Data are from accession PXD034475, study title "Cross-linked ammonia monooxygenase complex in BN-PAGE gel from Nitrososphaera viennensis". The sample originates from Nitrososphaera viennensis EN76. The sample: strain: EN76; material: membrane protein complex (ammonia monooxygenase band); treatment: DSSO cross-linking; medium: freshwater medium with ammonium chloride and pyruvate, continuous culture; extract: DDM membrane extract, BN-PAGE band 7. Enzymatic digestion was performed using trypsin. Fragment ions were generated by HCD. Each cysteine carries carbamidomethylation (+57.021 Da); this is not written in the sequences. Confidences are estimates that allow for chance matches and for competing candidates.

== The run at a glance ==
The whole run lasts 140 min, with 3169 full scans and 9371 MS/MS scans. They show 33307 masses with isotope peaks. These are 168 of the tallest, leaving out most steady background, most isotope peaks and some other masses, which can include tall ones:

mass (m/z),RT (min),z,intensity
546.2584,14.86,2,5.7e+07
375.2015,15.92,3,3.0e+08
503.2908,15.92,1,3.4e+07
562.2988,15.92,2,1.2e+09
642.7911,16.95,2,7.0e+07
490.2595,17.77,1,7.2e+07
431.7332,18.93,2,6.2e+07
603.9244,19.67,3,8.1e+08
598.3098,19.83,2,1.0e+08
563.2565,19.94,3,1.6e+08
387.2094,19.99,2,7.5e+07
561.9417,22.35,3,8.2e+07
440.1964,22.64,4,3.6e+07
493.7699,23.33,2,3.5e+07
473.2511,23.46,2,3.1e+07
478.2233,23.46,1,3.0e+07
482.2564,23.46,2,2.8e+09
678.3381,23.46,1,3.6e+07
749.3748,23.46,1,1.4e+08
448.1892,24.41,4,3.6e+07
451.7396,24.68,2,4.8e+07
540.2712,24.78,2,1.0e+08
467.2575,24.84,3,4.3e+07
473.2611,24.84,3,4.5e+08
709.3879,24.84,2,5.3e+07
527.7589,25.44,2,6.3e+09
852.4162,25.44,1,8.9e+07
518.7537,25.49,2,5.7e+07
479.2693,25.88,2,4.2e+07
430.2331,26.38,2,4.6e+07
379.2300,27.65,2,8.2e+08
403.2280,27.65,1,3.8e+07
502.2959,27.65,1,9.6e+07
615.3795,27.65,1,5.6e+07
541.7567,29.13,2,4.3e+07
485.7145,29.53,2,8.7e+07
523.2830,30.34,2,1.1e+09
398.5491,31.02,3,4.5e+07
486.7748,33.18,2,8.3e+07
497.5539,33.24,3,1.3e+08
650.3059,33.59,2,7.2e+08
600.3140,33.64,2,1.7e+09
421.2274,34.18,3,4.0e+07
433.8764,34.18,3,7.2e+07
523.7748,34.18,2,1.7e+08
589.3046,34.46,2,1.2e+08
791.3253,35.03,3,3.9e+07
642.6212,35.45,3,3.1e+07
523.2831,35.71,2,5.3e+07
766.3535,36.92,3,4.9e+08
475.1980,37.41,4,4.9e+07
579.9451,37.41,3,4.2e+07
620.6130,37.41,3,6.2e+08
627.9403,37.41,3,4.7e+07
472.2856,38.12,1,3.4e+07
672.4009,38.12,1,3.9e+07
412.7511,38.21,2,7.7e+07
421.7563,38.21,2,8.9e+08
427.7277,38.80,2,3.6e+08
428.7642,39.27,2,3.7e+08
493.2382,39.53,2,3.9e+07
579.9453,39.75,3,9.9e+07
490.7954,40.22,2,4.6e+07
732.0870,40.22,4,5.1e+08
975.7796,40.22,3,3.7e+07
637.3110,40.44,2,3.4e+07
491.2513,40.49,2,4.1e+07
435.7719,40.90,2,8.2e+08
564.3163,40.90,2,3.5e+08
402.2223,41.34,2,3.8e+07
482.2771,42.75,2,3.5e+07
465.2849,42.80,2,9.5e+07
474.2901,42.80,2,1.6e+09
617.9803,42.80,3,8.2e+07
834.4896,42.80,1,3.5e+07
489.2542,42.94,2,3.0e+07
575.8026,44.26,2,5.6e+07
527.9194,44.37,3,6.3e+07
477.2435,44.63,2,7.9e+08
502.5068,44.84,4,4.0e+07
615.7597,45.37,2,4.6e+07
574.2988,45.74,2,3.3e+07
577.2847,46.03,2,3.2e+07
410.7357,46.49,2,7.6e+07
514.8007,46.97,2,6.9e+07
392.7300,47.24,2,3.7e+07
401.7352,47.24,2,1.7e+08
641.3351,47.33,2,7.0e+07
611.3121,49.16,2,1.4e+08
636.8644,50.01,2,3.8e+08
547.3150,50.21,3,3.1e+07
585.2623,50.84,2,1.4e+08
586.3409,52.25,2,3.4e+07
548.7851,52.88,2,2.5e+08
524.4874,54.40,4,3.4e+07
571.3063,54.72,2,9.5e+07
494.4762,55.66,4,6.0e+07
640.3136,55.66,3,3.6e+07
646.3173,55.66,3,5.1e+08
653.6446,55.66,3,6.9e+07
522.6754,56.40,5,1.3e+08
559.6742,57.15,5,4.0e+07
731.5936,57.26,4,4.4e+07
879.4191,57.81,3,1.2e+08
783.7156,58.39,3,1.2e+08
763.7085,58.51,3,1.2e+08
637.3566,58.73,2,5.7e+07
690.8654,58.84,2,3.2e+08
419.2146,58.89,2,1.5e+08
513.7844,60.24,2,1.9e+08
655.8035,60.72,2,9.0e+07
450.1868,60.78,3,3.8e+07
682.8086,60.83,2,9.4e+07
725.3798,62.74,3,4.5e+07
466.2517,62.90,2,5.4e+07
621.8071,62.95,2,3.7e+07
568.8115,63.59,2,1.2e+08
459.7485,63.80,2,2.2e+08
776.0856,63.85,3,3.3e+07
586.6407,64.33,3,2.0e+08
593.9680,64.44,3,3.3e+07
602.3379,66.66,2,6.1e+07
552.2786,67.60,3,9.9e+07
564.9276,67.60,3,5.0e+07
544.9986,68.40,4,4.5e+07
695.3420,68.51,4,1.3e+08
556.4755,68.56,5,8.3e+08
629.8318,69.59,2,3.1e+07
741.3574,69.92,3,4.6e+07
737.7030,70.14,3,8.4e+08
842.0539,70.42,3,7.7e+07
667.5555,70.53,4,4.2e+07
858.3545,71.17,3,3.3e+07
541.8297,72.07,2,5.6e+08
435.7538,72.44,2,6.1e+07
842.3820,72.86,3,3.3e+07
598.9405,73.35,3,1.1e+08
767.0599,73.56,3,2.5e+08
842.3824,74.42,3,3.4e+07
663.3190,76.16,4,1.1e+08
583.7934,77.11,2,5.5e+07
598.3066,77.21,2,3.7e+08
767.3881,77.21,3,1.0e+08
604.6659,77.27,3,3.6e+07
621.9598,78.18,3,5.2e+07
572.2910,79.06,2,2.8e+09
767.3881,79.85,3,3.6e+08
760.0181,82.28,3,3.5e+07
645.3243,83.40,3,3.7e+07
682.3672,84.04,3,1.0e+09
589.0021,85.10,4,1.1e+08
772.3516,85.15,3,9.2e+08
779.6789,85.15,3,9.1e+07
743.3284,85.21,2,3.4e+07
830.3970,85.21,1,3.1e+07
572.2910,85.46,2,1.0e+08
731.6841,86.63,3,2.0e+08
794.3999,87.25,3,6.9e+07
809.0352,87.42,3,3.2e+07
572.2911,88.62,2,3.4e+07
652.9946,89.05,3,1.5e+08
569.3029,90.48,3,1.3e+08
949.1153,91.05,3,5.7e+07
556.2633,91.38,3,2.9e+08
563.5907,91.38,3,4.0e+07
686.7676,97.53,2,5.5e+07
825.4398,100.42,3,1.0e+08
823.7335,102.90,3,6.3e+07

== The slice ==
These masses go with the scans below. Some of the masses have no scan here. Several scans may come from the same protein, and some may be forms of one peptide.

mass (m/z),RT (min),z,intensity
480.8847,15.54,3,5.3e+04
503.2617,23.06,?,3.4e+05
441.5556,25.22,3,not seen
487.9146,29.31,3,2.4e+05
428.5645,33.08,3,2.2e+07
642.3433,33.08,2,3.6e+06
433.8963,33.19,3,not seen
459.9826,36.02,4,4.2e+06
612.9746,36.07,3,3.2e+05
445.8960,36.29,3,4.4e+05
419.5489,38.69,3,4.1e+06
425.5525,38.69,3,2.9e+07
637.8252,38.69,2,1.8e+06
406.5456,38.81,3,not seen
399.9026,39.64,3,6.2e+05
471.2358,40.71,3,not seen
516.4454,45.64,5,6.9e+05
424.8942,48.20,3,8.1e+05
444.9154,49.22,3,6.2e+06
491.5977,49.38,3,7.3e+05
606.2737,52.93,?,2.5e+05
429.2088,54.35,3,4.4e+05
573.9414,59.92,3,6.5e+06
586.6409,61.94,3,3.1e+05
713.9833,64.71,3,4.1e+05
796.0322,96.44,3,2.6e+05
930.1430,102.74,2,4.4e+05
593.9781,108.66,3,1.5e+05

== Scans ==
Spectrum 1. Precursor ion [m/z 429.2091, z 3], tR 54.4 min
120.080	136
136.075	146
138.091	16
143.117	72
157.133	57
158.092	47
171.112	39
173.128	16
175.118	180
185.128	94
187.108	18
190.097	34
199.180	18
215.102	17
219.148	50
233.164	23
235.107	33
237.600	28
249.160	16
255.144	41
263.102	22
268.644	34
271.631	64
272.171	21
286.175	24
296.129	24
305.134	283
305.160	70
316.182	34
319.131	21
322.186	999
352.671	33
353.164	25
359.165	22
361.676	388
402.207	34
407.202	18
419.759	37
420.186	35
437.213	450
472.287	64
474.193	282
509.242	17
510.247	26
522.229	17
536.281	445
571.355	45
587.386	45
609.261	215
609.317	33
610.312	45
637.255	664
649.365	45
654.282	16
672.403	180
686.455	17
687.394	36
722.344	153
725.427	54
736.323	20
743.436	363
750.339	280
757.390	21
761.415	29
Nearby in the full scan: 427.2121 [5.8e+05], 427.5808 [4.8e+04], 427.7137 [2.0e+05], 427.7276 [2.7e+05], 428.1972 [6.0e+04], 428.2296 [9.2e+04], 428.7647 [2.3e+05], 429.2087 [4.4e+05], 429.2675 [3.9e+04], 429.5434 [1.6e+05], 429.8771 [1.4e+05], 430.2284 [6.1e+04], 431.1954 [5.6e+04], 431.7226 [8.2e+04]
Possible peptides:
* SDRDYIVDFR, probability 0.99
Protein: DEAD/DEAH box helicase domain-containing protein (NVIE_015100, A0A060HKF4)
Explained peaks: imm(F) at 120.080; imm(Y) at 136.075; y1-NH3 at 158.092; y1 at 175.118; internal-VD-CO at 187.108; internal-VD at 215.102; internal-DF-CO at 235.107; b4++ at 237.600; internal-DF at 263.102; y4++ at 268.644; y2-NH3 at 305.160; y5-H2O++ at 316.182; b5++ at 319.131; y2 at 322.186; b3 at 359.165; y3-NH3 at 420.186; y3 at 437.213; b4 at 474.193; y4 at 536.281; a5 at 609.261; b5 at 637.255; y5 at 649.365; a6 at 722.344; b6 at 750.339

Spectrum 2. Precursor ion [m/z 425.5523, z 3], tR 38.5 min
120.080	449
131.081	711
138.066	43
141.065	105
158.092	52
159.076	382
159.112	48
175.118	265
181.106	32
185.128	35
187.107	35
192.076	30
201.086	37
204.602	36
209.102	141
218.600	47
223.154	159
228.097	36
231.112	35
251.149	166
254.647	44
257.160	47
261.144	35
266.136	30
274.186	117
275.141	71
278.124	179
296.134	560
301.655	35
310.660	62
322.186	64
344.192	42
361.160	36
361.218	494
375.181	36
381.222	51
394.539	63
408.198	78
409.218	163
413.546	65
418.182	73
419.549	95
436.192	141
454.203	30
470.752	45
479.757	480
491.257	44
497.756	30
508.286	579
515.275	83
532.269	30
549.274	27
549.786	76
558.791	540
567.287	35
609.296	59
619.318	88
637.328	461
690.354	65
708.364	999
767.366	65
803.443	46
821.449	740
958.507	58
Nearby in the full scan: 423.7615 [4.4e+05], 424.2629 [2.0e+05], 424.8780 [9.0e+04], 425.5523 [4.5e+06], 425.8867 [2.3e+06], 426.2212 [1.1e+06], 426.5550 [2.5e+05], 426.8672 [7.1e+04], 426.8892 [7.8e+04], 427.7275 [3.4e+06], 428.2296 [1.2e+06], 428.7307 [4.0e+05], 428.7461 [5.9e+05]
Possible peptides:
* GTSAHLAEFSVR, probability 0.99
Protein: Nitrogen regulatory protein P-II (NVIE_013340, A0A060HPU0)
Explained peaks: imm(F) at 120.080; a2 at 131.081; b2-H2O at 141.065; y1-NH3 at 158.092; b2 at 159.076; internal-SV-CO at 159.112; y1 at 175.118; internal-AH-CO at 181.106; internal-LA at 185.128; internal-SV at 187.107; internal-AE at 201.086; internal-AH at 209.102; b5-H2O++ at 218.600; internal-HL-CO at 223.154; b3-H2O at 228.097; internal-HL at 251.149; y4++ at 254.647; y2-NH3 at 257.160; y2 at 274.186; b6-H2O++ at 275.141; internal-SAH-H2O at 278.124; internal-SAH at 296.134; b7-H2O++ at 310.660; internal-AHL at 322.186; y3-NH3 at 344.192; y3 at 361.218; b8-H2O++ at 375.181; internal-SAHL at 409.218; parent-H2O+++ at 419.549; b5-H2O at 436.192; b5 at 454.203; y8-H2O++ at 470.752; y8++ at 479.757; y4-NH3 at 491.257; y4 at 508.286; y9++ at 515.275; b6-H2O at 549.274; y10-H2O++ at 549.786; y10++ at 558.791; b6 at 567.287; y5-H2O at 619.318; y5 at 637.328; y6-H2O at 690.354; y6 at 708.364; b8 at 767.366; y7-H2O at 803.443; y7 at 821.449; y8 at 958.507

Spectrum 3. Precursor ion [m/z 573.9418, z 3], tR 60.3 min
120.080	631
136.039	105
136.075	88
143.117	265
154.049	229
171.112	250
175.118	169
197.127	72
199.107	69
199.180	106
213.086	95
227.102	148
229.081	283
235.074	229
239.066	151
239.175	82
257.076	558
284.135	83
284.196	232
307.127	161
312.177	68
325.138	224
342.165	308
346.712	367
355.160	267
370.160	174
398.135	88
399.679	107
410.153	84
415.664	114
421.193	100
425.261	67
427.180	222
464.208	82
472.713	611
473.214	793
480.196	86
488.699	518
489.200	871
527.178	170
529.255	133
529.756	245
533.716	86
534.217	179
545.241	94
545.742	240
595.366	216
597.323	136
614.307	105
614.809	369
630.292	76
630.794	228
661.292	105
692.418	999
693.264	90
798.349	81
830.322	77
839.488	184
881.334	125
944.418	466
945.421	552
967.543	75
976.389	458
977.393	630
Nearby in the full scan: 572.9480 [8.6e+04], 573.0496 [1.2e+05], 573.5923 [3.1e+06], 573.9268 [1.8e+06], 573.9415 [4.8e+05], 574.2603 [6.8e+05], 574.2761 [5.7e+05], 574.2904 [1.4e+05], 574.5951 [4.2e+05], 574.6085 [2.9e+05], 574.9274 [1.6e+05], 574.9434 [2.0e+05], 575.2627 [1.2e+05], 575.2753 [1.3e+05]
Possible peptides:
* SM[Oxidation]YEPEQFPGLIHR, probability 0.99
Protein: TATA-box-binding protein (tbp, A0A060HKL2)
Explained peaks: imm(F) at 120.080; imm(Y) at 136.075; y1 at 175.118; b2 at 235.074; internal-GLI at 284.196; y2 at 312.177; y6++ at 346.712; internal-PEQ at 355.160; b3 at 398.135; y3 at 425.261; b4 at 527.178; y5 at 595.366; y10++ at 597.323; y6 at 692.418; y7 at 839.488; b7 at 881.334; y8 at 967.543

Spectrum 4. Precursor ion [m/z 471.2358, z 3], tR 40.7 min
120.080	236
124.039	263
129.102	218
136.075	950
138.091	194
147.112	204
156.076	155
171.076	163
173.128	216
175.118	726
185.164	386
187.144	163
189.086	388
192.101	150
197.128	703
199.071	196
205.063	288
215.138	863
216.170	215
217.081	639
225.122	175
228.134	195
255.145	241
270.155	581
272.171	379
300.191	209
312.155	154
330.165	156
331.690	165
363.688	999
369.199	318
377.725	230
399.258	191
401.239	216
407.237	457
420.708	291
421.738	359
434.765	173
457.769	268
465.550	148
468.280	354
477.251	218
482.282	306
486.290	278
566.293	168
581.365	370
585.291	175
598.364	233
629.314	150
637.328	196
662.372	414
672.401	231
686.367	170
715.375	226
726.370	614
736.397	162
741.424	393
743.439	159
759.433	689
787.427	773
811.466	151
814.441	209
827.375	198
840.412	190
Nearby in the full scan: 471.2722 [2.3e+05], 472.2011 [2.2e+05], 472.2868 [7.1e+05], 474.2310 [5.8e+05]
Possible peptides:
* ELSEINPM[Oxidation]LGHR, probability 0.99
Protein: pyruvate, phosphate dikinase (ppdK, A0A060HQ59)
Explained peaks: y1 at 175.118; a2 at 215.138; b2-H2O at 225.122; b3-H2O at 312.155; b3 at 330.165; y6-CH4SO++ at 331.690; y6++ at 363.688; y3 at 369.199; y7++ at 420.708; y8++ at 477.251; y4 at 482.282; y10++ at 585.291; y5 at 629.314; y6-CH4SO at 662.372; y6 at 726.370; y7 at 840.412

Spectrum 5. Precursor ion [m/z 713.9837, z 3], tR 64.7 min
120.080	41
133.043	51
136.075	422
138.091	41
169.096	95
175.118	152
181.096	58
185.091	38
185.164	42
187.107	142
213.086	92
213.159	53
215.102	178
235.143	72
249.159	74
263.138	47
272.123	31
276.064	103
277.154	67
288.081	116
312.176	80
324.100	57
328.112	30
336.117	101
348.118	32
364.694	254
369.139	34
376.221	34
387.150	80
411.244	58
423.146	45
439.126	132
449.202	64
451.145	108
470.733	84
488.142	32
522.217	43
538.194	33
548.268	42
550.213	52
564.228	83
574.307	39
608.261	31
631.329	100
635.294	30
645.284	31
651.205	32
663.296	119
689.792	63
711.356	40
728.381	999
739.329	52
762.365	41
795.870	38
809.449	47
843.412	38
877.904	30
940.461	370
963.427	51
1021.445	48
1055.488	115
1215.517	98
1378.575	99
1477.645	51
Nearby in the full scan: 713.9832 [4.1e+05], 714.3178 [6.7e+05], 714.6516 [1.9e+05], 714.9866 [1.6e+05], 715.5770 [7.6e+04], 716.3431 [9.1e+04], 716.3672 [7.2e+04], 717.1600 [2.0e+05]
Possible peptides:
* VDGDYIVYCDPDPGYVHR, probability 0.99
Protein: NADH-quinone oxidoreductase subunit D (nuoD, A0A060HPD0)
Explained peaks: imm(C(cam)) at 133.043; imm(Y) at 136.075; y1 at 175.118; internal-DP-CO at 185.091; internal-IV-CO at 185.164; a2 at 187.107; internal-DP at 213.086; internal-IV at 213.159; b2 at 215.102; internal-VY-CO at 235.143; internal-YI-CO at 249.159; internal-VY at 263.138; b3 at 272.123; internal-CD at 276.064; internal-YI at 277.154; internal-DGD at 288.081; y2 at 312.176; internal-YC at 324.100; internal-DPD at 328.112; internal-GDY at 336.117; y6++ at 364.694; b4-H2O at 369.139; internal-YIV at 376.221; b4 at 387.150; y3 at 411.244; internal-YCD at 439.126; internal-GDYI at 449.202; internal-DGDY at 451.145; y8++ at 470.733; internal-CDPD at 488.142; a5 at 522.217; internal-VYCD at 538.194; b5 at 550.213; y4 at 574.307; y10++ at 608.261; y5 at 631.329; b6-H2O at 645.284; b6 at 663.296; y11++ at 689.792; y6-NH3 at 711.356; y6 at 728.381; y12++ at 739.329; b7 at 762.365; y13++ at 795.870; y7 at 843.412; y8 at 940.461; y16++ at 963.427; y9 at 1055.488; y10 at 1215.517; y11 at 1378.575; y12 at 1477.645

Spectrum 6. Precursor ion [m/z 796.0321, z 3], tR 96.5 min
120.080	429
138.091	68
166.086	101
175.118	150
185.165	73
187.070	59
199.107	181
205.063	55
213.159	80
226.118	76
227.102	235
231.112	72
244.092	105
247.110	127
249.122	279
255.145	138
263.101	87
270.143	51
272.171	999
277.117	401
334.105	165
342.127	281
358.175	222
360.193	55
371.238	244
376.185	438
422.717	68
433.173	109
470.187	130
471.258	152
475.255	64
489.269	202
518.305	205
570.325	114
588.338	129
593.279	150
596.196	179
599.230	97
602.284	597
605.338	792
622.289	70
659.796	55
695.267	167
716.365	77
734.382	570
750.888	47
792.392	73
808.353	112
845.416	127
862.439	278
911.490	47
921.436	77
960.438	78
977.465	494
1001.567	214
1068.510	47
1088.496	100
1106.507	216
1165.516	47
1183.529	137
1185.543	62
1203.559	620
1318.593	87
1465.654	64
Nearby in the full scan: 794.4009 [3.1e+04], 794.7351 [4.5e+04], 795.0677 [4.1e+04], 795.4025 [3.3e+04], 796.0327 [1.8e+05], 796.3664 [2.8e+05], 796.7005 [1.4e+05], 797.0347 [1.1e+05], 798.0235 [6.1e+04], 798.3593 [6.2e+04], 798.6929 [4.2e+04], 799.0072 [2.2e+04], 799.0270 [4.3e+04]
Possible peptides:
* EFVIVM[Oxidation]GEFDPEDQESFVPR, probability 0.99
Protein: Copper-containing nitrite reductase (aniA, A0A060HSA2)
Explained peaks: imm(F) at 120.080; y1 at 175.118; internal-VI-CO at 185.165; internal-GE at 187.070; internal-PE-CO at 199.107; internal-M[Oxidation]G at 205.063; internal-VI at 213.159; internal-PE at 227.102; internal-DQ at 244.092; internal-VM[Oxidation] at 247.110; a2 at 249.122; y2-NH3 at 255.145; internal-FD at 263.101; y2 at 272.171; b2 at 277.117; internal-M[Oxidation]GE at 334.105; internal-DPE at 342.127; b3-H2O at 358.175; internal-IVM[Oxidation] at 360.193; y3 at 371.238; b3 at 376.185; y7-H2O++ at 422.717; internal-VM[Oxidation]GE at 433.173; internal-PEDQ at 470.187; b4-H2O at 471.258; b4 at 489.269; y4 at 518.305; b5-H2O at 570.325; b5 at 588.338; y10-H2O++ at 593.279; internal-PEDQE at 599.230; y10++ at 602.284; y5 at 605.338; y11++ at 659.796; y6-H2O at 716.365; y6 at 734.382; b7 at 792.392; y7-NH3 at 845.416; y7 at 862.439; b8 at 921.436; y8-NH3 at 960.438; y8 at 977.465; b9 at 1068.510; y9-H2O at 1088.496; y9 at 1106.507; b10-H2O at 1165.516; b10 at 1183.529; y10-H2O at 1185.543; y10 at 1203.559; y11 at 1318.593; y12 at 1465.654

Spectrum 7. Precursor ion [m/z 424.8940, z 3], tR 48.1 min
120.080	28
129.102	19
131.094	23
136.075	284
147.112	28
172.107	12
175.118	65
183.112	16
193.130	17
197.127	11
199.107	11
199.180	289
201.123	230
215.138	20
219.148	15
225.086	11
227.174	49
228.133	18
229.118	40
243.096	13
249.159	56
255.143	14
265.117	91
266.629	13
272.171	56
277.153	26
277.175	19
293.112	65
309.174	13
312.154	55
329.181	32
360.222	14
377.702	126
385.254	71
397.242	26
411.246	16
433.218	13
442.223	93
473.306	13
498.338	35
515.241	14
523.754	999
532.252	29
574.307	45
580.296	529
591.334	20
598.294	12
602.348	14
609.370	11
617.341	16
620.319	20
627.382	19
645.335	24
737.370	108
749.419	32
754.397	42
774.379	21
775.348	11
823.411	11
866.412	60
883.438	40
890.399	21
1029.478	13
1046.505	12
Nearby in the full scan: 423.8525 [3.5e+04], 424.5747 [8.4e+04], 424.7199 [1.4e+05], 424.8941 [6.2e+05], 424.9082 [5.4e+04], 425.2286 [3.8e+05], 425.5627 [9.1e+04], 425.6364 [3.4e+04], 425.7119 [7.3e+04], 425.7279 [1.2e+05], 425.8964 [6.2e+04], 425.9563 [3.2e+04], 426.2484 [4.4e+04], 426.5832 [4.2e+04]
Possible peptides:
* LLYEYYRPR, probability 0.99
Protein: Helicase domain protein (NVIE_009160, A0A060HNJ9)
Explained peaks: imm(Y) at 136.075; y1 at 175.118; a2 at 199.180; b2 at 227.174; internal-LY-CO at 249.159; y2-NH3 at 255.143; internal-YE-CO at 265.117; y2 at 272.171; internal-LY at 277.153; internal-YE at 293.112; y5++ at 377.702; y3-NH3 at 411.246; y6-H2O++ at 433.218; y6++ at 442.223; y7-NH3++ at 515.241; y7++ at 523.754; y4-NH3 at 574.307; y8++ at 580.296; y4 at 591.334; y5-NH3 at 737.370; y5 at 754.397; y6-NH3 at 866.412; y6 at 883.438; y7-NH3 at 1029.478; y7 at 1046.505

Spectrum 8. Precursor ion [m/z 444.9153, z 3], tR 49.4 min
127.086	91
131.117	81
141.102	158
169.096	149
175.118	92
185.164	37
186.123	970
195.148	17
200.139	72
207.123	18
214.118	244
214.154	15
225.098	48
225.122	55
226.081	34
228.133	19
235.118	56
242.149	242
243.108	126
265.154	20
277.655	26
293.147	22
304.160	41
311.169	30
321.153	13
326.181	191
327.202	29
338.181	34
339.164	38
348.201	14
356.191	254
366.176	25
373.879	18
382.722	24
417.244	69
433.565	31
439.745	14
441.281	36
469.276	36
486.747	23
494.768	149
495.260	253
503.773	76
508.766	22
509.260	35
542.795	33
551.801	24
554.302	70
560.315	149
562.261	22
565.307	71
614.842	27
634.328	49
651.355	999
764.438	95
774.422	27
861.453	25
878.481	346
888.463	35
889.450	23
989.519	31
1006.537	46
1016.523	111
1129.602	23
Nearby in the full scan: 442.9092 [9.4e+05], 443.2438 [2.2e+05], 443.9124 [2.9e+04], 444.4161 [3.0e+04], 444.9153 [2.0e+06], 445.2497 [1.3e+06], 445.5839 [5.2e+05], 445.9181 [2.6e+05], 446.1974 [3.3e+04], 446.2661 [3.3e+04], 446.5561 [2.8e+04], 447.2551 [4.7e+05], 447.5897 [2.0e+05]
Possible peptides:
* NVIQNIPHLER, probability 0.99
Protein: NADH-quinone oxidoreductase subunit D (nuoD, A0A060HPD0)
Explained peaks: y1 at 175.118; a2 at 186.123; internal-NI-CO at 200.139; internal-PH-CO at 207.123; b2 at 214.118; internal-IQ-CO at 214.154; internal-NI at 228.133; internal-PH at 235.118; internal-IQ at 242.149; internal-QN at 243.108; y4++ at 277.655; y2 at 304.160; y5++ at 326.181; b3 at 327.202; internal-IPH at 348.201; internal-IQN at 356.191; y9+++ at 373.879; y6++ at 382.722; y3 at 417.244; y7++ at 439.745; internal-IQNI at 469.276; y8-H2O++ at 494.768; y8-NH3++ at 495.260; y8++ at 503.773; y9-NH3++ at 551.801; y4 at 554.302; y9++ at 560.315; y5-NH3 at 634.328; y5 at 651.355; y6 at 764.438; y7-NH3 at 861.453; y7 at 878.481; y8-NH3 at 989.519; y8 at 1006.537

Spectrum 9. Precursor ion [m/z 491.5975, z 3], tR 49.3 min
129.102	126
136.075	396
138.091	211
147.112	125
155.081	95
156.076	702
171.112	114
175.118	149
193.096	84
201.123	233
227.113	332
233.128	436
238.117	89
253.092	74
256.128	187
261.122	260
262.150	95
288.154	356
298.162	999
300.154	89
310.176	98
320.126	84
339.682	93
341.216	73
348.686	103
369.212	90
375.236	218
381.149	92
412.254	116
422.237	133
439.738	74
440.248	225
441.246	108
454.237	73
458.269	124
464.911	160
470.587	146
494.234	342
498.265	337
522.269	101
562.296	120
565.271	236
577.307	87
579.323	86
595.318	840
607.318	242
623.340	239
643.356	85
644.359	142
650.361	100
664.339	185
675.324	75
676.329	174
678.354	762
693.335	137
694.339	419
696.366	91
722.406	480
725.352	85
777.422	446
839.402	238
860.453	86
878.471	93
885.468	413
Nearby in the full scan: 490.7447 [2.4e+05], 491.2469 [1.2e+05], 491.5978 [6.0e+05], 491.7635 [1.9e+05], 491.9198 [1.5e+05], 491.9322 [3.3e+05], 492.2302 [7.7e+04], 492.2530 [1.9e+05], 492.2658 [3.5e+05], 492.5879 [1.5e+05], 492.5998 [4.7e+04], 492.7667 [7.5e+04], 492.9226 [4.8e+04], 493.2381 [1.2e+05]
Possible peptides:
* LGAHDIAVTPGTLAH, probability 0.99
Protein: CTP synthase (pyrG, A0A060HNG8)
Explained peaks: internal-PG at 155.081; y1 at 156.076; b2 at 171.112; internal-VT at 201.123; y2 at 227.113; internal-TPG-H2O at 238.117; internal-HD at 253.092; internal-TPG at 256.128; y6++ at 298.162; internal-DIA at 300.154; b7++ at 339.682; y7++ at 348.686; internal-AVTP at 369.212; internal-GAHD at 381.149; b9++ at 439.738; internal-PGTLA at 440.248; y4 at 441.246; b5 at 494.234; y5 at 498.265; y6-H2O at 577.307; a6 at 579.323; y6 at 595.318; b6 at 607.318; a7 at 650.361; b7 at 678.354; y7 at 696.366; b8 at 777.422; b9-H2O at 860.453; b9 at 878.471

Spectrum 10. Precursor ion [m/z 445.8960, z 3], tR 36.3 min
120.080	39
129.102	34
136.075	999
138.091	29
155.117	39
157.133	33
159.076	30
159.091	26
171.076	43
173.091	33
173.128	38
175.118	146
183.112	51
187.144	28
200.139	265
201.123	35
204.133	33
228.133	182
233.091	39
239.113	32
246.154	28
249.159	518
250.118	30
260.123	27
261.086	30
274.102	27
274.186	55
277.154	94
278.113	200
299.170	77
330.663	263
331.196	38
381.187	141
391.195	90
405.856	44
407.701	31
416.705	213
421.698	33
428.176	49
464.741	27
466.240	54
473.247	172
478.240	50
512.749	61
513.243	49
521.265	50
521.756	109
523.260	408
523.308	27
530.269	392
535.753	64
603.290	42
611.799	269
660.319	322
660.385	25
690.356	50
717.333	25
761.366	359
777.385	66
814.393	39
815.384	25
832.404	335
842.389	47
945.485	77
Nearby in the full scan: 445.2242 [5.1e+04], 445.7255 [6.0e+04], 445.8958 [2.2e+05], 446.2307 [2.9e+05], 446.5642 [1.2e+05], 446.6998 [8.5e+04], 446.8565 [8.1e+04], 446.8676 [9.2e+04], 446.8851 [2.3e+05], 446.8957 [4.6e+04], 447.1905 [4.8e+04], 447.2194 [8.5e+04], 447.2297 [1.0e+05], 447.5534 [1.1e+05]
Possible peptides:
* LYNLATHGGYAR, probability 0.99
Protein: Thiol-disulfide isomerase (NVIE_022770, A0A060HM42)
Explained peaks: imm(Y) at 136.075; internal-AT at 173.091; y1 at 175.118; internal-NL-CO at 200.139; internal-NL at 228.133; internal-TH at 239.113; y2 at 246.154; a2 at 249.159; internal-YN-CO at 250.118; b2 at 277.154; internal-YN at 278.113; internal-NLA at 299.170; y6++ at 330.663; y7++ at 381.187; b3 at 391.195; y8-H2O++ at 407.701; y8++ at 416.705; y4 at 466.240; y9++ at 473.247; y10-H2O++ at 521.265; y10-NH3++ at 521.756; y5 at 523.260; y10++ at 530.269; y11-NH3++ at 603.290; y11++ at 611.799; y6 at 660.319; y7 at 761.366; y8-H2O at 814.393; y8-NH3 at 815.384; y8 at 832.404; y9 at 945.485

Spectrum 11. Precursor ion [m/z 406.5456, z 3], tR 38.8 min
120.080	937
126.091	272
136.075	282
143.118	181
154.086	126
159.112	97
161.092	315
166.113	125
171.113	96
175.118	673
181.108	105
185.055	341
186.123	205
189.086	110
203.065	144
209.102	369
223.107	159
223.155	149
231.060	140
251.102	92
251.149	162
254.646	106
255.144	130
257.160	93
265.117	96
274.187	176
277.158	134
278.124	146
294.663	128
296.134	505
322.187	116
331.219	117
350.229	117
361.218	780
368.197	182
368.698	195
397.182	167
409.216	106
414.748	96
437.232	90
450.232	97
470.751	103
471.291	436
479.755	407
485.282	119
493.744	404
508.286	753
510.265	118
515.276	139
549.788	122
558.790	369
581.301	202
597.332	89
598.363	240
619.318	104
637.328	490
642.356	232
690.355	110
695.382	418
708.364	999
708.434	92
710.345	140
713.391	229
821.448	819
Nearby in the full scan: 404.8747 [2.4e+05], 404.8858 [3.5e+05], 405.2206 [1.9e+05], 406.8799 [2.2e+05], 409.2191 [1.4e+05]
Compared with scan 2, the neutral mass is about 57.02 Da lighter. The peaks in common include that scan's y4, y4++, y5, y6, y7, y8++, y9++ and y10++. Moved by the same mass: scan 2's b5 to 397.182 (b4 here), b6 to 510.265 (b5 here), b8 to 710.345 (b7 here).
Possible peptides:
* TSAHLAEFSVR, probability 0.99
Protein: Nitrogen regulatory protein P-II (NVIE_013340, A0A060HPU0)
Explained peaks: imm(F) at 120.080; a2 at 161.092; y1 at 175.118; internal-AH-CO at 181.108; b2 at 189.086; internal-AH at 209.102; internal-HL-CO at 223.155; internal-HL at 251.149; y4++ at 254.646; y2-NH3 at 257.160; y2 at 274.187; internal-SAH-H2O at 278.124; internal-SAH at 296.134; internal-AHL at 322.187; y3 at 361.218; b4 at 397.182; internal-SAHL at 409.216; y8-H2O++ at 470.751; y8++ at 479.755; y4 at 508.286; b5 at 510.265; y9++ at 515.276; y10-H2O++ at 549.788; y10++ at 558.790; b6 at 581.301; y5-H2O at 619.318; y5 at 637.328; y6-H2O at 690.355; y6 at 708.364; b7 at 710.345; y7 at 821.448

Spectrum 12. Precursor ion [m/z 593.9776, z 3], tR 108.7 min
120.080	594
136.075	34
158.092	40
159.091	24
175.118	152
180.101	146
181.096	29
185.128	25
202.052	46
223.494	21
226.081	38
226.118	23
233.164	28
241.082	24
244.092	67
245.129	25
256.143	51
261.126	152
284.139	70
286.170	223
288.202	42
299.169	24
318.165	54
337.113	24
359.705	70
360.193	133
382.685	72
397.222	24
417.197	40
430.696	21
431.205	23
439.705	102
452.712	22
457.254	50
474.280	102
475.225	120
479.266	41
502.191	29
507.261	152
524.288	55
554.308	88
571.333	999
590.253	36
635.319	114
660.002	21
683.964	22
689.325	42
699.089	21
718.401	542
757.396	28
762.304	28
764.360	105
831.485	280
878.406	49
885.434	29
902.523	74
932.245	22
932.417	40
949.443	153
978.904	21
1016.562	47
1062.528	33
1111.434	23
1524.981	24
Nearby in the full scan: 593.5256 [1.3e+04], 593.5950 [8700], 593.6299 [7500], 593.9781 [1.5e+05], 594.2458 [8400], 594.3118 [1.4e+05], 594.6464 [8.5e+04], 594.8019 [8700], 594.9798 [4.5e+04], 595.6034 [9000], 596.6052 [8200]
Possible peptides:
* IM[Oxidation]VFQENALFPWLR, probability 0.99
Protein: ABC uptake transporter, ATP-binding protein (NVIE_025900, A0A060HTU7)
Explained peaks: imm(F) at 120.080; y1-NH3 at 158.092; imm(W) at 159.091; y1 at 175.118; internal-AL at 185.128; internal-EN-H2O at 226.081; internal-EN at 244.092; internal-FP at 245.129; internal-PW-CO at 256.143; b2 at 261.126; internal-PW at 284.139; y4++ at 286.170; y2 at 288.202; internal-NAL at 299.169; y5++ at 359.705; b3 at 360.193; internal-PWL at 397.222; internal-FPW at 431.205; y3-NH3 at 457.254; y3 at 474.280; a4 at 479.266; b4 at 507.261; y4-NH3 at 554.308; y4 at 571.333; b5 at 635.319; y5 at 718.401; b6 at 764.360; y6 at 831.485; b7 at 878.406; y7 at 902.523; b8-NH3 at 932.417; b8 at 949.443; y8 at 1016.562; b9 at 1062.528

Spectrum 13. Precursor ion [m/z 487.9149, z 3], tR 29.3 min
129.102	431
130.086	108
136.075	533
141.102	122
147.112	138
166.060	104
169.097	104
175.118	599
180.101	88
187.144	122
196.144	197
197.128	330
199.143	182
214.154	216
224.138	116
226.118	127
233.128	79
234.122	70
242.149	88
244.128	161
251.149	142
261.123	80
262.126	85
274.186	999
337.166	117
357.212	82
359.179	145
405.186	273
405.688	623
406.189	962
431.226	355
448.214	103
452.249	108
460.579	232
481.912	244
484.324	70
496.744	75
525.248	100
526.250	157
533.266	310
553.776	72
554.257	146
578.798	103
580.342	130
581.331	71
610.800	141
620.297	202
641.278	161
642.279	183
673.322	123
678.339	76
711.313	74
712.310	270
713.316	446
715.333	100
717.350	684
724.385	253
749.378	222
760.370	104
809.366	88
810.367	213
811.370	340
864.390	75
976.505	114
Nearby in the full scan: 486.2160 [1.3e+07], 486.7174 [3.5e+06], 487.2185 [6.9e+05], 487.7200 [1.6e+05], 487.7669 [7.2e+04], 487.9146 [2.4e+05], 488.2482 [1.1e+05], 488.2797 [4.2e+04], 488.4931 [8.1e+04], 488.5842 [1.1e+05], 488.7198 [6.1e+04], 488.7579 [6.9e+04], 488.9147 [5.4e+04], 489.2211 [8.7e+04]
Possible peptides:
* QLLDKM[Oxidation]PSSGDVR, probability 0.99
Protein: NADH-quinone oxidoreductase subunit D (nuoD, A0A060HPD0)
Explained peaks: y1 at 175.118; a2 at 214.154; b2-H2O at 224.138; b2 at 242.149; y2 at 274.186; internal-LDK at 357.212; y7++ at 359.179; b4-H2O at 452.249; parent-H2O+++ at 481.912; y9++ at 496.744; y5 at 533.266; y10++ at 554.257; y11-CH4SO++ at 578.798; b5-H2O at 580.342; b5-NH3 at 581.331; y11++ at 610.800; y6 at 620.297; y7 at 717.350; y8 at 864.390

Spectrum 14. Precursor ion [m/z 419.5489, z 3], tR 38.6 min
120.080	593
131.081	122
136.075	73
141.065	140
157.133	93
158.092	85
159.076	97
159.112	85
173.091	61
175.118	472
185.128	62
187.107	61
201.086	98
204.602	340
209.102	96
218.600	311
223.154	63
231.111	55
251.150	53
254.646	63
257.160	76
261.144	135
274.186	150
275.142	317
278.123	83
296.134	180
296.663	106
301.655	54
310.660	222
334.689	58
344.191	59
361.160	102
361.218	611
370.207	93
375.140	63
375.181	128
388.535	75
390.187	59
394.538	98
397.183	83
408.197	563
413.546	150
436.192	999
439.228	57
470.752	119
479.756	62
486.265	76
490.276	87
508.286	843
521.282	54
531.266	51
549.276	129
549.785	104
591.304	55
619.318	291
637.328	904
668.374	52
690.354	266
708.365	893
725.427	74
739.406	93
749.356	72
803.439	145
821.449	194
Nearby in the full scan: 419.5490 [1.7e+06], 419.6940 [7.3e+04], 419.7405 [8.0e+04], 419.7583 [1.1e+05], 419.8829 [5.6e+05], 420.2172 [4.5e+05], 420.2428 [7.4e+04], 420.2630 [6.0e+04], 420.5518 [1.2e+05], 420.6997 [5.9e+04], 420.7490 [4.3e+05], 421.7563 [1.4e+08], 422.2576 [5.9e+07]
Against scan 2, the neutral mass is about 18.01 Da lighter. Recurring here: that scan's y2, y3, y4, y4++, y5, y6, y7 and y8++. Moved by the same mass, divided by the ion's charge: scan 2's b5 to 436.192, b6 to 549.276, b8 to 749.356, y10++ to 549.785.
Possible peptides:
* GTS[Dehydrated]AHLAEFSVR, probability 0.80
Protein: Nitrogen regulatory protein P-II (NVIE_013340, A0A060HPU0), if the peptide is right
Explained peaks: imm(F) at 120.080; a2 at 131.081; b2-H2O at 141.065; internal-LA-CO at 157.133; y1-NH3 at 158.092; b2 at 159.076; internal-SV-CO at 159.112; internal-AE-CO at 173.091; y1 at 175.118; internal-LA at 185.128; internal-SV at 187.107; internal-AE at 201.086; internal-AH at 209.102; b5++ at 218.600; internal-HL-CO at 223.154; internal-HL at 251.150; y4++ at 254.646; y2-NH3 at 257.160; y2 at 274.186; b6++ at 275.142; internal-S[Dehydrated]AH at 278.123; b7-H2O++ at 301.655; b7++ at 310.660; y3-NH3 at 344.191; y3 at 361.218; b8++ at 375.181; a5 at 408.197; parent-H2O+++ at 413.546; b5 at 436.192; y8-H2O++ at 470.752; y8++ at 479.756; y4-H2O at 490.276; y4 at 508.286; a6 at 521.282; b6-H2O at 531.266; b6 at 549.276; y10++ at 549.785; y11-H2O++ at 591.304; y5-H2O at 619.318; y5 at 637.328; y6-H2O at 690.354; y6 at 708.365; b8 at 749.356; y7-H2O at 803.439; y7 at 821.449

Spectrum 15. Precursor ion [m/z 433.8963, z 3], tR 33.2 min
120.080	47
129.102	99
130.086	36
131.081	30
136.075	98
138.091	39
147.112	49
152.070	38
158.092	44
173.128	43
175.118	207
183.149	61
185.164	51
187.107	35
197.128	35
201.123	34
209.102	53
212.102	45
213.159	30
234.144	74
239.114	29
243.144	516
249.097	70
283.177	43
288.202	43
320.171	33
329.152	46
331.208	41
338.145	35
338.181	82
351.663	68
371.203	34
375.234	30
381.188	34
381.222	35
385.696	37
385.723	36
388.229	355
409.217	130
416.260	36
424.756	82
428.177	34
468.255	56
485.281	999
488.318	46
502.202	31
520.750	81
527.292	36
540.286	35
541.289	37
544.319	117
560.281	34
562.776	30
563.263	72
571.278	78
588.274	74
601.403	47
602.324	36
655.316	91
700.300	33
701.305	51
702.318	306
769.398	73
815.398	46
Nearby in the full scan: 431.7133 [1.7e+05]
Possible peptides: no peptide assigned

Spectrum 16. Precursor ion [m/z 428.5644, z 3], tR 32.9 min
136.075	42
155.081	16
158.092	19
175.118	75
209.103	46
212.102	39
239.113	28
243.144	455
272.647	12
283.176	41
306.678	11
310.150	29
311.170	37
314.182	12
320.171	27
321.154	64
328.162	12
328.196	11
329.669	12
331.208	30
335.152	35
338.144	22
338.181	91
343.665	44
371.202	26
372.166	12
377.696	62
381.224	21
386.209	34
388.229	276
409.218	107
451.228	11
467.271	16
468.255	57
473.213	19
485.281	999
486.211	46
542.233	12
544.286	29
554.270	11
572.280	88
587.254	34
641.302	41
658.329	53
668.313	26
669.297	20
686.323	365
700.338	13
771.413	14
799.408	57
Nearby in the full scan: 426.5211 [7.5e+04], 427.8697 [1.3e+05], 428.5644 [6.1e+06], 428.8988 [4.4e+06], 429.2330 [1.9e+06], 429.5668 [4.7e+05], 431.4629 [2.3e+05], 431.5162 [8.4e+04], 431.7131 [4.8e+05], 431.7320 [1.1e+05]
Possible peptides:
* VTHAYNIPGGVR, probability 0.99
Protein: NADH-quinone oxidoreductase subunit D (nuoD, A0A060HPD0)
Explained peaks: imm(Y) at 136.075; internal-PG at 155.081; y1-NH3 at 158.092; y1 at 175.118; internal-HA at 209.103; internal-PGG at 212.102; internal-TH at 239.113; y5++ at 243.144; internal-THA at 310.150; internal-PGGV at 311.170; y3-NH3 at 314.182; b3-H2O at 320.171; y3 at 331.208; b6-NH3++ at 335.152; b3 at 338.181; b6++ at 343.665; y4-NH3 at 371.202; internal-HAY at 372.166; a4 at 381.224; y4 at 388.229; b4 at 409.218; y5-NH3 at 468.255; internal-THAY at 473.213; y5 at 485.281; internal-HAYN at 486.211; a5 at 544.286; b5-H2O at 554.270; b5 at 572.280; a6 at 658.329; b6-H2O at 668.313; b6-NH3 at 669.297; b6 at 686.323; a7 at 771.413; b7 at 799.408

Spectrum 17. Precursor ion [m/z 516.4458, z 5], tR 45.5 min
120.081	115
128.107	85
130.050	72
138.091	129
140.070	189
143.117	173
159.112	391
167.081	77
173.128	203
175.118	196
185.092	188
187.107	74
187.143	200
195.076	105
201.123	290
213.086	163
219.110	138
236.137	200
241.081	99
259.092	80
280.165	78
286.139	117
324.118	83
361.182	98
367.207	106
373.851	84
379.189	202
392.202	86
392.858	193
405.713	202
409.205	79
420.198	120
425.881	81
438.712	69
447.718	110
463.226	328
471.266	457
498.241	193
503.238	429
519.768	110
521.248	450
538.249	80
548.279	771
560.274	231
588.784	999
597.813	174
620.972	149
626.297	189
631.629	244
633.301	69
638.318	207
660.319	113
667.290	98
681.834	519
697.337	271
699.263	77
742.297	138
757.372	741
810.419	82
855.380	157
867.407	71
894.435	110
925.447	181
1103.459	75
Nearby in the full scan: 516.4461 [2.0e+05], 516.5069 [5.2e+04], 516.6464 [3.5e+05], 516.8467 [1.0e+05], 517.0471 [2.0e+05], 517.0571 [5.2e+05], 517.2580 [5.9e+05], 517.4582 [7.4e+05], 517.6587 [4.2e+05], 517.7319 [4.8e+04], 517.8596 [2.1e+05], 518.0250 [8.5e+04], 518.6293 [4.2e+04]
Possible peptides:
* ET[Dehydrated]EEDRLM[Oxidation]TLSVGPQHPGSGHFR, probability 0.55
* E[Dehydrated]TEEDRLM[Oxidation]TLSVGPQHPGSGHFR, probability 0.25
Too few site-determining ions to place the modification firmly.
Protein: NADH-quinone oxidoreductase subunit D (nuoD, A0A060HPD0)
Explained peaks (top candidate): imm(F) at 120.081; internal-SV-CO at 159.112; internal-LS-CO at 173.128; y1 at 175.118; a2 at 185.092; internal-SV at 187.107; b2-H2O at 195.076; internal-LS at 201.123; b2 at 213.086; internal-EE-H2O at 241.081; internal-EE at 259.092; b3-H2O at 324.118; y10+++ at 373.851; y7++ at 379.189; y11+++ at 392.858; internal-GPQH at 420.198; y12+++ at 425.881; y8-H2O++ at 438.712; y8++ at 447.718; y9-NH3++ at 503.238; y10++ at 560.274; y11++ at 588.784; y12++ at 638.318; y6 at 660.319; y13++ at 681.834; b6 at 742.297; y7 at 757.372; b7 at 855.380; y8 at 894.435; b9 at 1103.459

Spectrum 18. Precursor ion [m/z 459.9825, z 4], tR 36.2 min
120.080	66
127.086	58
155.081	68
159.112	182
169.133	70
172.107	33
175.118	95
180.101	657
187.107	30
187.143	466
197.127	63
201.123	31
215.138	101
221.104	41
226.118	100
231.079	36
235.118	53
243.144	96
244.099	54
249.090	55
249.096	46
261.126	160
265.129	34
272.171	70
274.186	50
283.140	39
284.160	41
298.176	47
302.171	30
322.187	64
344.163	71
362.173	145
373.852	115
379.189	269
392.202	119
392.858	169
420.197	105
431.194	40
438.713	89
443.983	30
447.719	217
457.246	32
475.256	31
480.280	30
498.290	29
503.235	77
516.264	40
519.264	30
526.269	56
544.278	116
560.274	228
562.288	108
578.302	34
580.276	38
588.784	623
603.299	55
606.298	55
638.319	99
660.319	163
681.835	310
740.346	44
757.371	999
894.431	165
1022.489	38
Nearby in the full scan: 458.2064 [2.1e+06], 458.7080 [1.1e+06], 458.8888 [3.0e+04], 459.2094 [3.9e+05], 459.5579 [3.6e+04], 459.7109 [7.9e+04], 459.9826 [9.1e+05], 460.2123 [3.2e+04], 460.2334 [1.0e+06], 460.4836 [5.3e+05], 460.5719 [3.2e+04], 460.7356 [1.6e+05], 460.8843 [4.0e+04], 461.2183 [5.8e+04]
Possible peptides:
* LM[Oxidation]TLSVGPQHPGSGHFR, probability 0.99
Protein: NADH-quinone oxidoreductase subunit D (nuoD, A0A060HPD0)
Explained peaks: imm(F) at 120.080; internal-GP-CO at 127.086; internal-GP at 155.081; internal-SV-CO at 159.112; y1 at 175.118; internal-SV at 187.107; internal-TL-CO at 187.143; b2-CH4SO at 197.127; internal-LS at 201.123; internal-TL at 215.138; internal-PQ at 226.118; internal-M[Oxidation]T-H2O at 231.079; internal-HP at 235.118; internal-M[Oxidation]T at 249.090; b2 at 261.126; internal-GPQ at 283.140; internal-TLS-H2O at 284.160; b3-CH4SO at 298.176; internal-TLS at 302.171; y2 at 322.187; b3-H2O at 344.163; b3 at 362.173; y10+++ at 373.852; y7++ at 379.189; y11+++ at 392.858; internal-GPQH at 420.197; y8-H2O++ at 438.713; parent-CH4SO++++ at 443.983; y8++ at 447.719; b4-H2O at 457.246; b4 at 475.256; b5-CH4SO at 498.290; y9-NH3++ at 503.235; y4 at 516.264; y15+++ at 526.269; b5-H2O at 544.278; y10++ at 560.274; b5 at 562.288; y11-NH3++ at 580.276; y11++ at 588.784; y5 at 603.299; y12++ at 638.319; y6 at 660.319; y13++ at 681.835; y7-NH3 at 740.346; y7 at 757.371; y8 at 894.431; y9 at 1022.489

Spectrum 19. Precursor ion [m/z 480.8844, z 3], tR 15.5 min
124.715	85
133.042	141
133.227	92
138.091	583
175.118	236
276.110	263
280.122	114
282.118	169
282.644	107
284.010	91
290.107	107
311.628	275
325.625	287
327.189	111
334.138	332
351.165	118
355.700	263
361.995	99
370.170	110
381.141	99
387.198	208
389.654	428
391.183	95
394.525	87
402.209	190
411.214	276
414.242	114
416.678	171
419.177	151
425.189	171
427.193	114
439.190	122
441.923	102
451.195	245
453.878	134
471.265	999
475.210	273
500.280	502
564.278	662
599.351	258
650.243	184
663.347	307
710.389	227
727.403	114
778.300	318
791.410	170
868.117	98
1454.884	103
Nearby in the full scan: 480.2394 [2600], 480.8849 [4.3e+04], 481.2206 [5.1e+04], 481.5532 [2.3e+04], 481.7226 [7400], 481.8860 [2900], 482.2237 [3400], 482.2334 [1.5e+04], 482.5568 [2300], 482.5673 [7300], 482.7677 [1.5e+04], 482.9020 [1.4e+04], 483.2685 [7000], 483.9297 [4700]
Possible peptides:
* SGHHCAQVLM[Oxidation]ER, probability 0.99
Protein: cysteine desulfurase (sufS, A0A060HFV0)
Explained peaks: imm(C(cam)) at 133.042; y1 at 175.118; b3 at 282.118; y4++ at 282.644; b5++ at 290.107; b6++ at 325.625; b7-NH3++ at 381.141; y6-H2O++ at 387.198; b7++ at 389.654; a4 at 391.183; b4 at 419.177; b8++ at 439.190; y3 at 451.195; parent-NH3+++ at 475.210; y4-CH4SO at 500.280; y4 at 564.278; y5-CH4SO at 599.351; b6 at 650.243; y5 at 663.347; y6-CH4SO at 727.403; b7 at 778.300; y6 at 791.410

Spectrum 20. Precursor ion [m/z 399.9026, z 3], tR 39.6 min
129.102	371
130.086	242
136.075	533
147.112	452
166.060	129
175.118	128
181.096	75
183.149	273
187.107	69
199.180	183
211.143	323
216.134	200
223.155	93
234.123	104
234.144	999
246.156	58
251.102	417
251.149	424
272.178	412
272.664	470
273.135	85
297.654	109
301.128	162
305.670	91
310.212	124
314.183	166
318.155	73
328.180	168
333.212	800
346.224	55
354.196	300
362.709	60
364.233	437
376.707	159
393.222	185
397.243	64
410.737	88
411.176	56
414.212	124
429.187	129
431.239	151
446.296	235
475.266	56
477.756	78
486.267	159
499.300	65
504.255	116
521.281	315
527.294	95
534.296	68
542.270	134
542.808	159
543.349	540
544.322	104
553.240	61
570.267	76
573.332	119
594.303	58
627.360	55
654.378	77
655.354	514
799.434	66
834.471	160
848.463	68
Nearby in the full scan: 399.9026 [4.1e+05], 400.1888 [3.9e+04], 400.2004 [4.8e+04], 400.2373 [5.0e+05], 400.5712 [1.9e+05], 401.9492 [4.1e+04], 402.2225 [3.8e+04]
Possible peptides:
* LLHYQPLVSK, probability 0.99
Protein: Poly(3-hydroxyalkanoate) polymerase subunit PhaC (phaC, A0A060HGM9)
Explained peaks: y1-H2O at 129.102; y1-NH3 at 130.086; imm(Y) at 136.075; y1 at 147.112; internal-PL-CO at 183.149; internal-VS at 187.107; a2 at 199.180; internal-PL at 211.143; y2-H2O at 216.134; internal-LH-CO at 223.155; y2 at 234.144; internal-LH at 251.149; y5++ at 272.178; internal-HY-CO at 273.135; internal-HY at 301.128; internal-PLV at 310.212; b5++ at 328.180; y3 at 333.212; b3-H2O at 346.224; b3 at 364.233; b6++ at 376.707; internal-PLVS at 397.243; internal-LHY at 414.212; internal-HYQ at 429.187; y4 at 446.296; y8-NH3++ at 477.756; y8++ at 486.267; a4 at 499.300; b4 at 527.294; y9-NH3++ at 534.296; internal-LHYQ at 542.270; y9++ at 542.808; y5 at 543.349; a5 at 627.360; y6-NH3 at 654.378; b5 at 655.354; y7 at 834.471; b7-NH3 at 848.463

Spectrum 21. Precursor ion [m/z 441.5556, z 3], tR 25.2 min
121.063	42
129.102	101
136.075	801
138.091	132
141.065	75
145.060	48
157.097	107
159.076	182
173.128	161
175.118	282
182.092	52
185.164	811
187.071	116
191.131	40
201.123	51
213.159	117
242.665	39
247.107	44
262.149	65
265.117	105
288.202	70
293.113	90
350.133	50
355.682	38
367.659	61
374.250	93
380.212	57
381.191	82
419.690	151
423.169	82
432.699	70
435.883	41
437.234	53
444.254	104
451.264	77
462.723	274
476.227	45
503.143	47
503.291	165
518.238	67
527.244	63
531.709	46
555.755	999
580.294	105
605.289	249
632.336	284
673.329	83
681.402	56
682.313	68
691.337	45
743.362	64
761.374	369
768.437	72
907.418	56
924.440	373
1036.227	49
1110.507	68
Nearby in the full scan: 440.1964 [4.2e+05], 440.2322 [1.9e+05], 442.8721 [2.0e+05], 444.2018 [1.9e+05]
Possible peptides:
* LVGEYEEEKAR, probability 0.99
Protein: Putative DNA double-strand break repair Rad50 ATPase (NVIE_016790, A0A060HKE6)
Explained peaks: internal-VG-CO at 129.102; imm(Y) at 136.075; internal-VG at 157.097; internal-GE-CO at 159.076; y1 at 175.118; a2 at 185.164; internal-GE at 187.071; b2 at 213.159; internal-EY-CO at 265.117; internal-EY at 293.113; internal-GEY at 350.133; y3 at 374.250; y6++ at 381.191; parent-NH3+++ at 435.883; y7++ at 462.723; y4 at 503.291; y8-H2O++ at 518.238; y8++ at 527.244; y9++ at 555.755; y10++ at 605.289; y5 at 632.336; y6-H2O at 743.362; y6 at 761.374; y7-NH3 at 907.418; y7 at 924.440; y9 at 1110.507

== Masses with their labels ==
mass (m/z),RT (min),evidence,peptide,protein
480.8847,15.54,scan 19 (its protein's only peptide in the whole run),SGHHCAQVLM[Oxidation]ER,sufS (rests on one peptide)
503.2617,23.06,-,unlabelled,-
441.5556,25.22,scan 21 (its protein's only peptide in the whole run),LVGEYEEEKAR,Putative DNA double-strand break repair Rad50 ATPase (A0A060HKE6) (rests on one peptide)
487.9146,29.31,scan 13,QLLDKM[Oxidation]PSSGDVR,nuoD
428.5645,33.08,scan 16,VTHAYNIPGGVR,nuoD
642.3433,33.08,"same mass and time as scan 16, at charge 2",VTHAYNIPGGVR,nuoD
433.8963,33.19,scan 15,unlabelled,-
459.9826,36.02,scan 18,LM[Oxidation]TLSVGPQHPGSGHFR,nuoD
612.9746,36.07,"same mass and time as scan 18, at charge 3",LM[Oxidation]TLSVGPQHPGSGHFR,nuoD
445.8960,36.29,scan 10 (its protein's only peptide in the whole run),LYNLATHGGYAR,Thiol-disulfide isomerase (A0A060HM42) (rests on one peptide)
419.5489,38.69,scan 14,GTS[Dehydrated]AHLAEFSVR (uncertain),"Nitrogen regulatory protein P-II (A0A060HPU0), if the peptide is right"
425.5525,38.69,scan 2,GTSAHLAEFSVR,Nitrogen regulatory protein P-II (A0A060HPU0)
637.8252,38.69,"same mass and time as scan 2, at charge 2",GTSAHLAEFSVR,Nitrogen regulatory protein P-II (A0A060HPU0)
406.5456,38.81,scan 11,TSAHLAEFSVR,Nitrogen regulatory protein P-II (A0A060HPU0)
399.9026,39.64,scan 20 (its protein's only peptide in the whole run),LLHYQPLVSK,phaC (rests on one peptide)
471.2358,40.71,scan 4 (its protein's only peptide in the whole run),ELSEINPM[Oxidation]LGHR,ppdK (rests on one peptide)
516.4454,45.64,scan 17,ET[Dehydrated]EEDRLM[Oxidation]TLSVGPQHPGSGHFR (site uncertain),nuoD
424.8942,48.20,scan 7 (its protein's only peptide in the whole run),LLYEYYRPR,Helicase domain protein (A0A060HNJ9) (rests on one peptide)
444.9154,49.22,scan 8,NVIQNIPHLER,nuoD
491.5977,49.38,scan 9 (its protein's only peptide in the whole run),LGAHDIAVTPGTLAH,pyrG (rests on one peptide)
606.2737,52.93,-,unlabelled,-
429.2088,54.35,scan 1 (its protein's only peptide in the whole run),SDRDYIVDFR,DEAD/DEAH box helicase domain-containing protein (A0A060HKF4) (rests on one peptide)
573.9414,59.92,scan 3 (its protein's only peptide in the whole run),SM[Oxidation]YEPEQFPGLIHR,tbp (rests on one peptide)
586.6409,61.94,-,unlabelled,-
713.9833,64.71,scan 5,VDGDYIVYCDPDPGYVHR,nuoD
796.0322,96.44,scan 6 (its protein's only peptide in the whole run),EFVIVM[Oxidation]GEFDPEDQESFVPR,aniA (rests on one peptide)
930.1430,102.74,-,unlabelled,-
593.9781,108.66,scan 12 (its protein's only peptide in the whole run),IM[Oxidation]VFQENALFPWLR,"ABC uptake transporter, ATP-binding protein (A0A060HTU7) (rests on one peptide)"

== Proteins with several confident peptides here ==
- Scans 2 and 11: 2 peptides of Nitrogen regulatory protein P-II (NVIE_013340, A0A060HPU0). These scans cover residues 49-60 of its 115 residues. Scan 14 may belong here too.
- Scans 5, 8, 13, 16, 17 and 18: 6 peptides of NADH-quinone oxidoreductase subunit D (nuoD, A0A060HPD0). These scans cover residues 21-43, 48-65, 75-85, 169-180 and 293-305 of its 386 residues.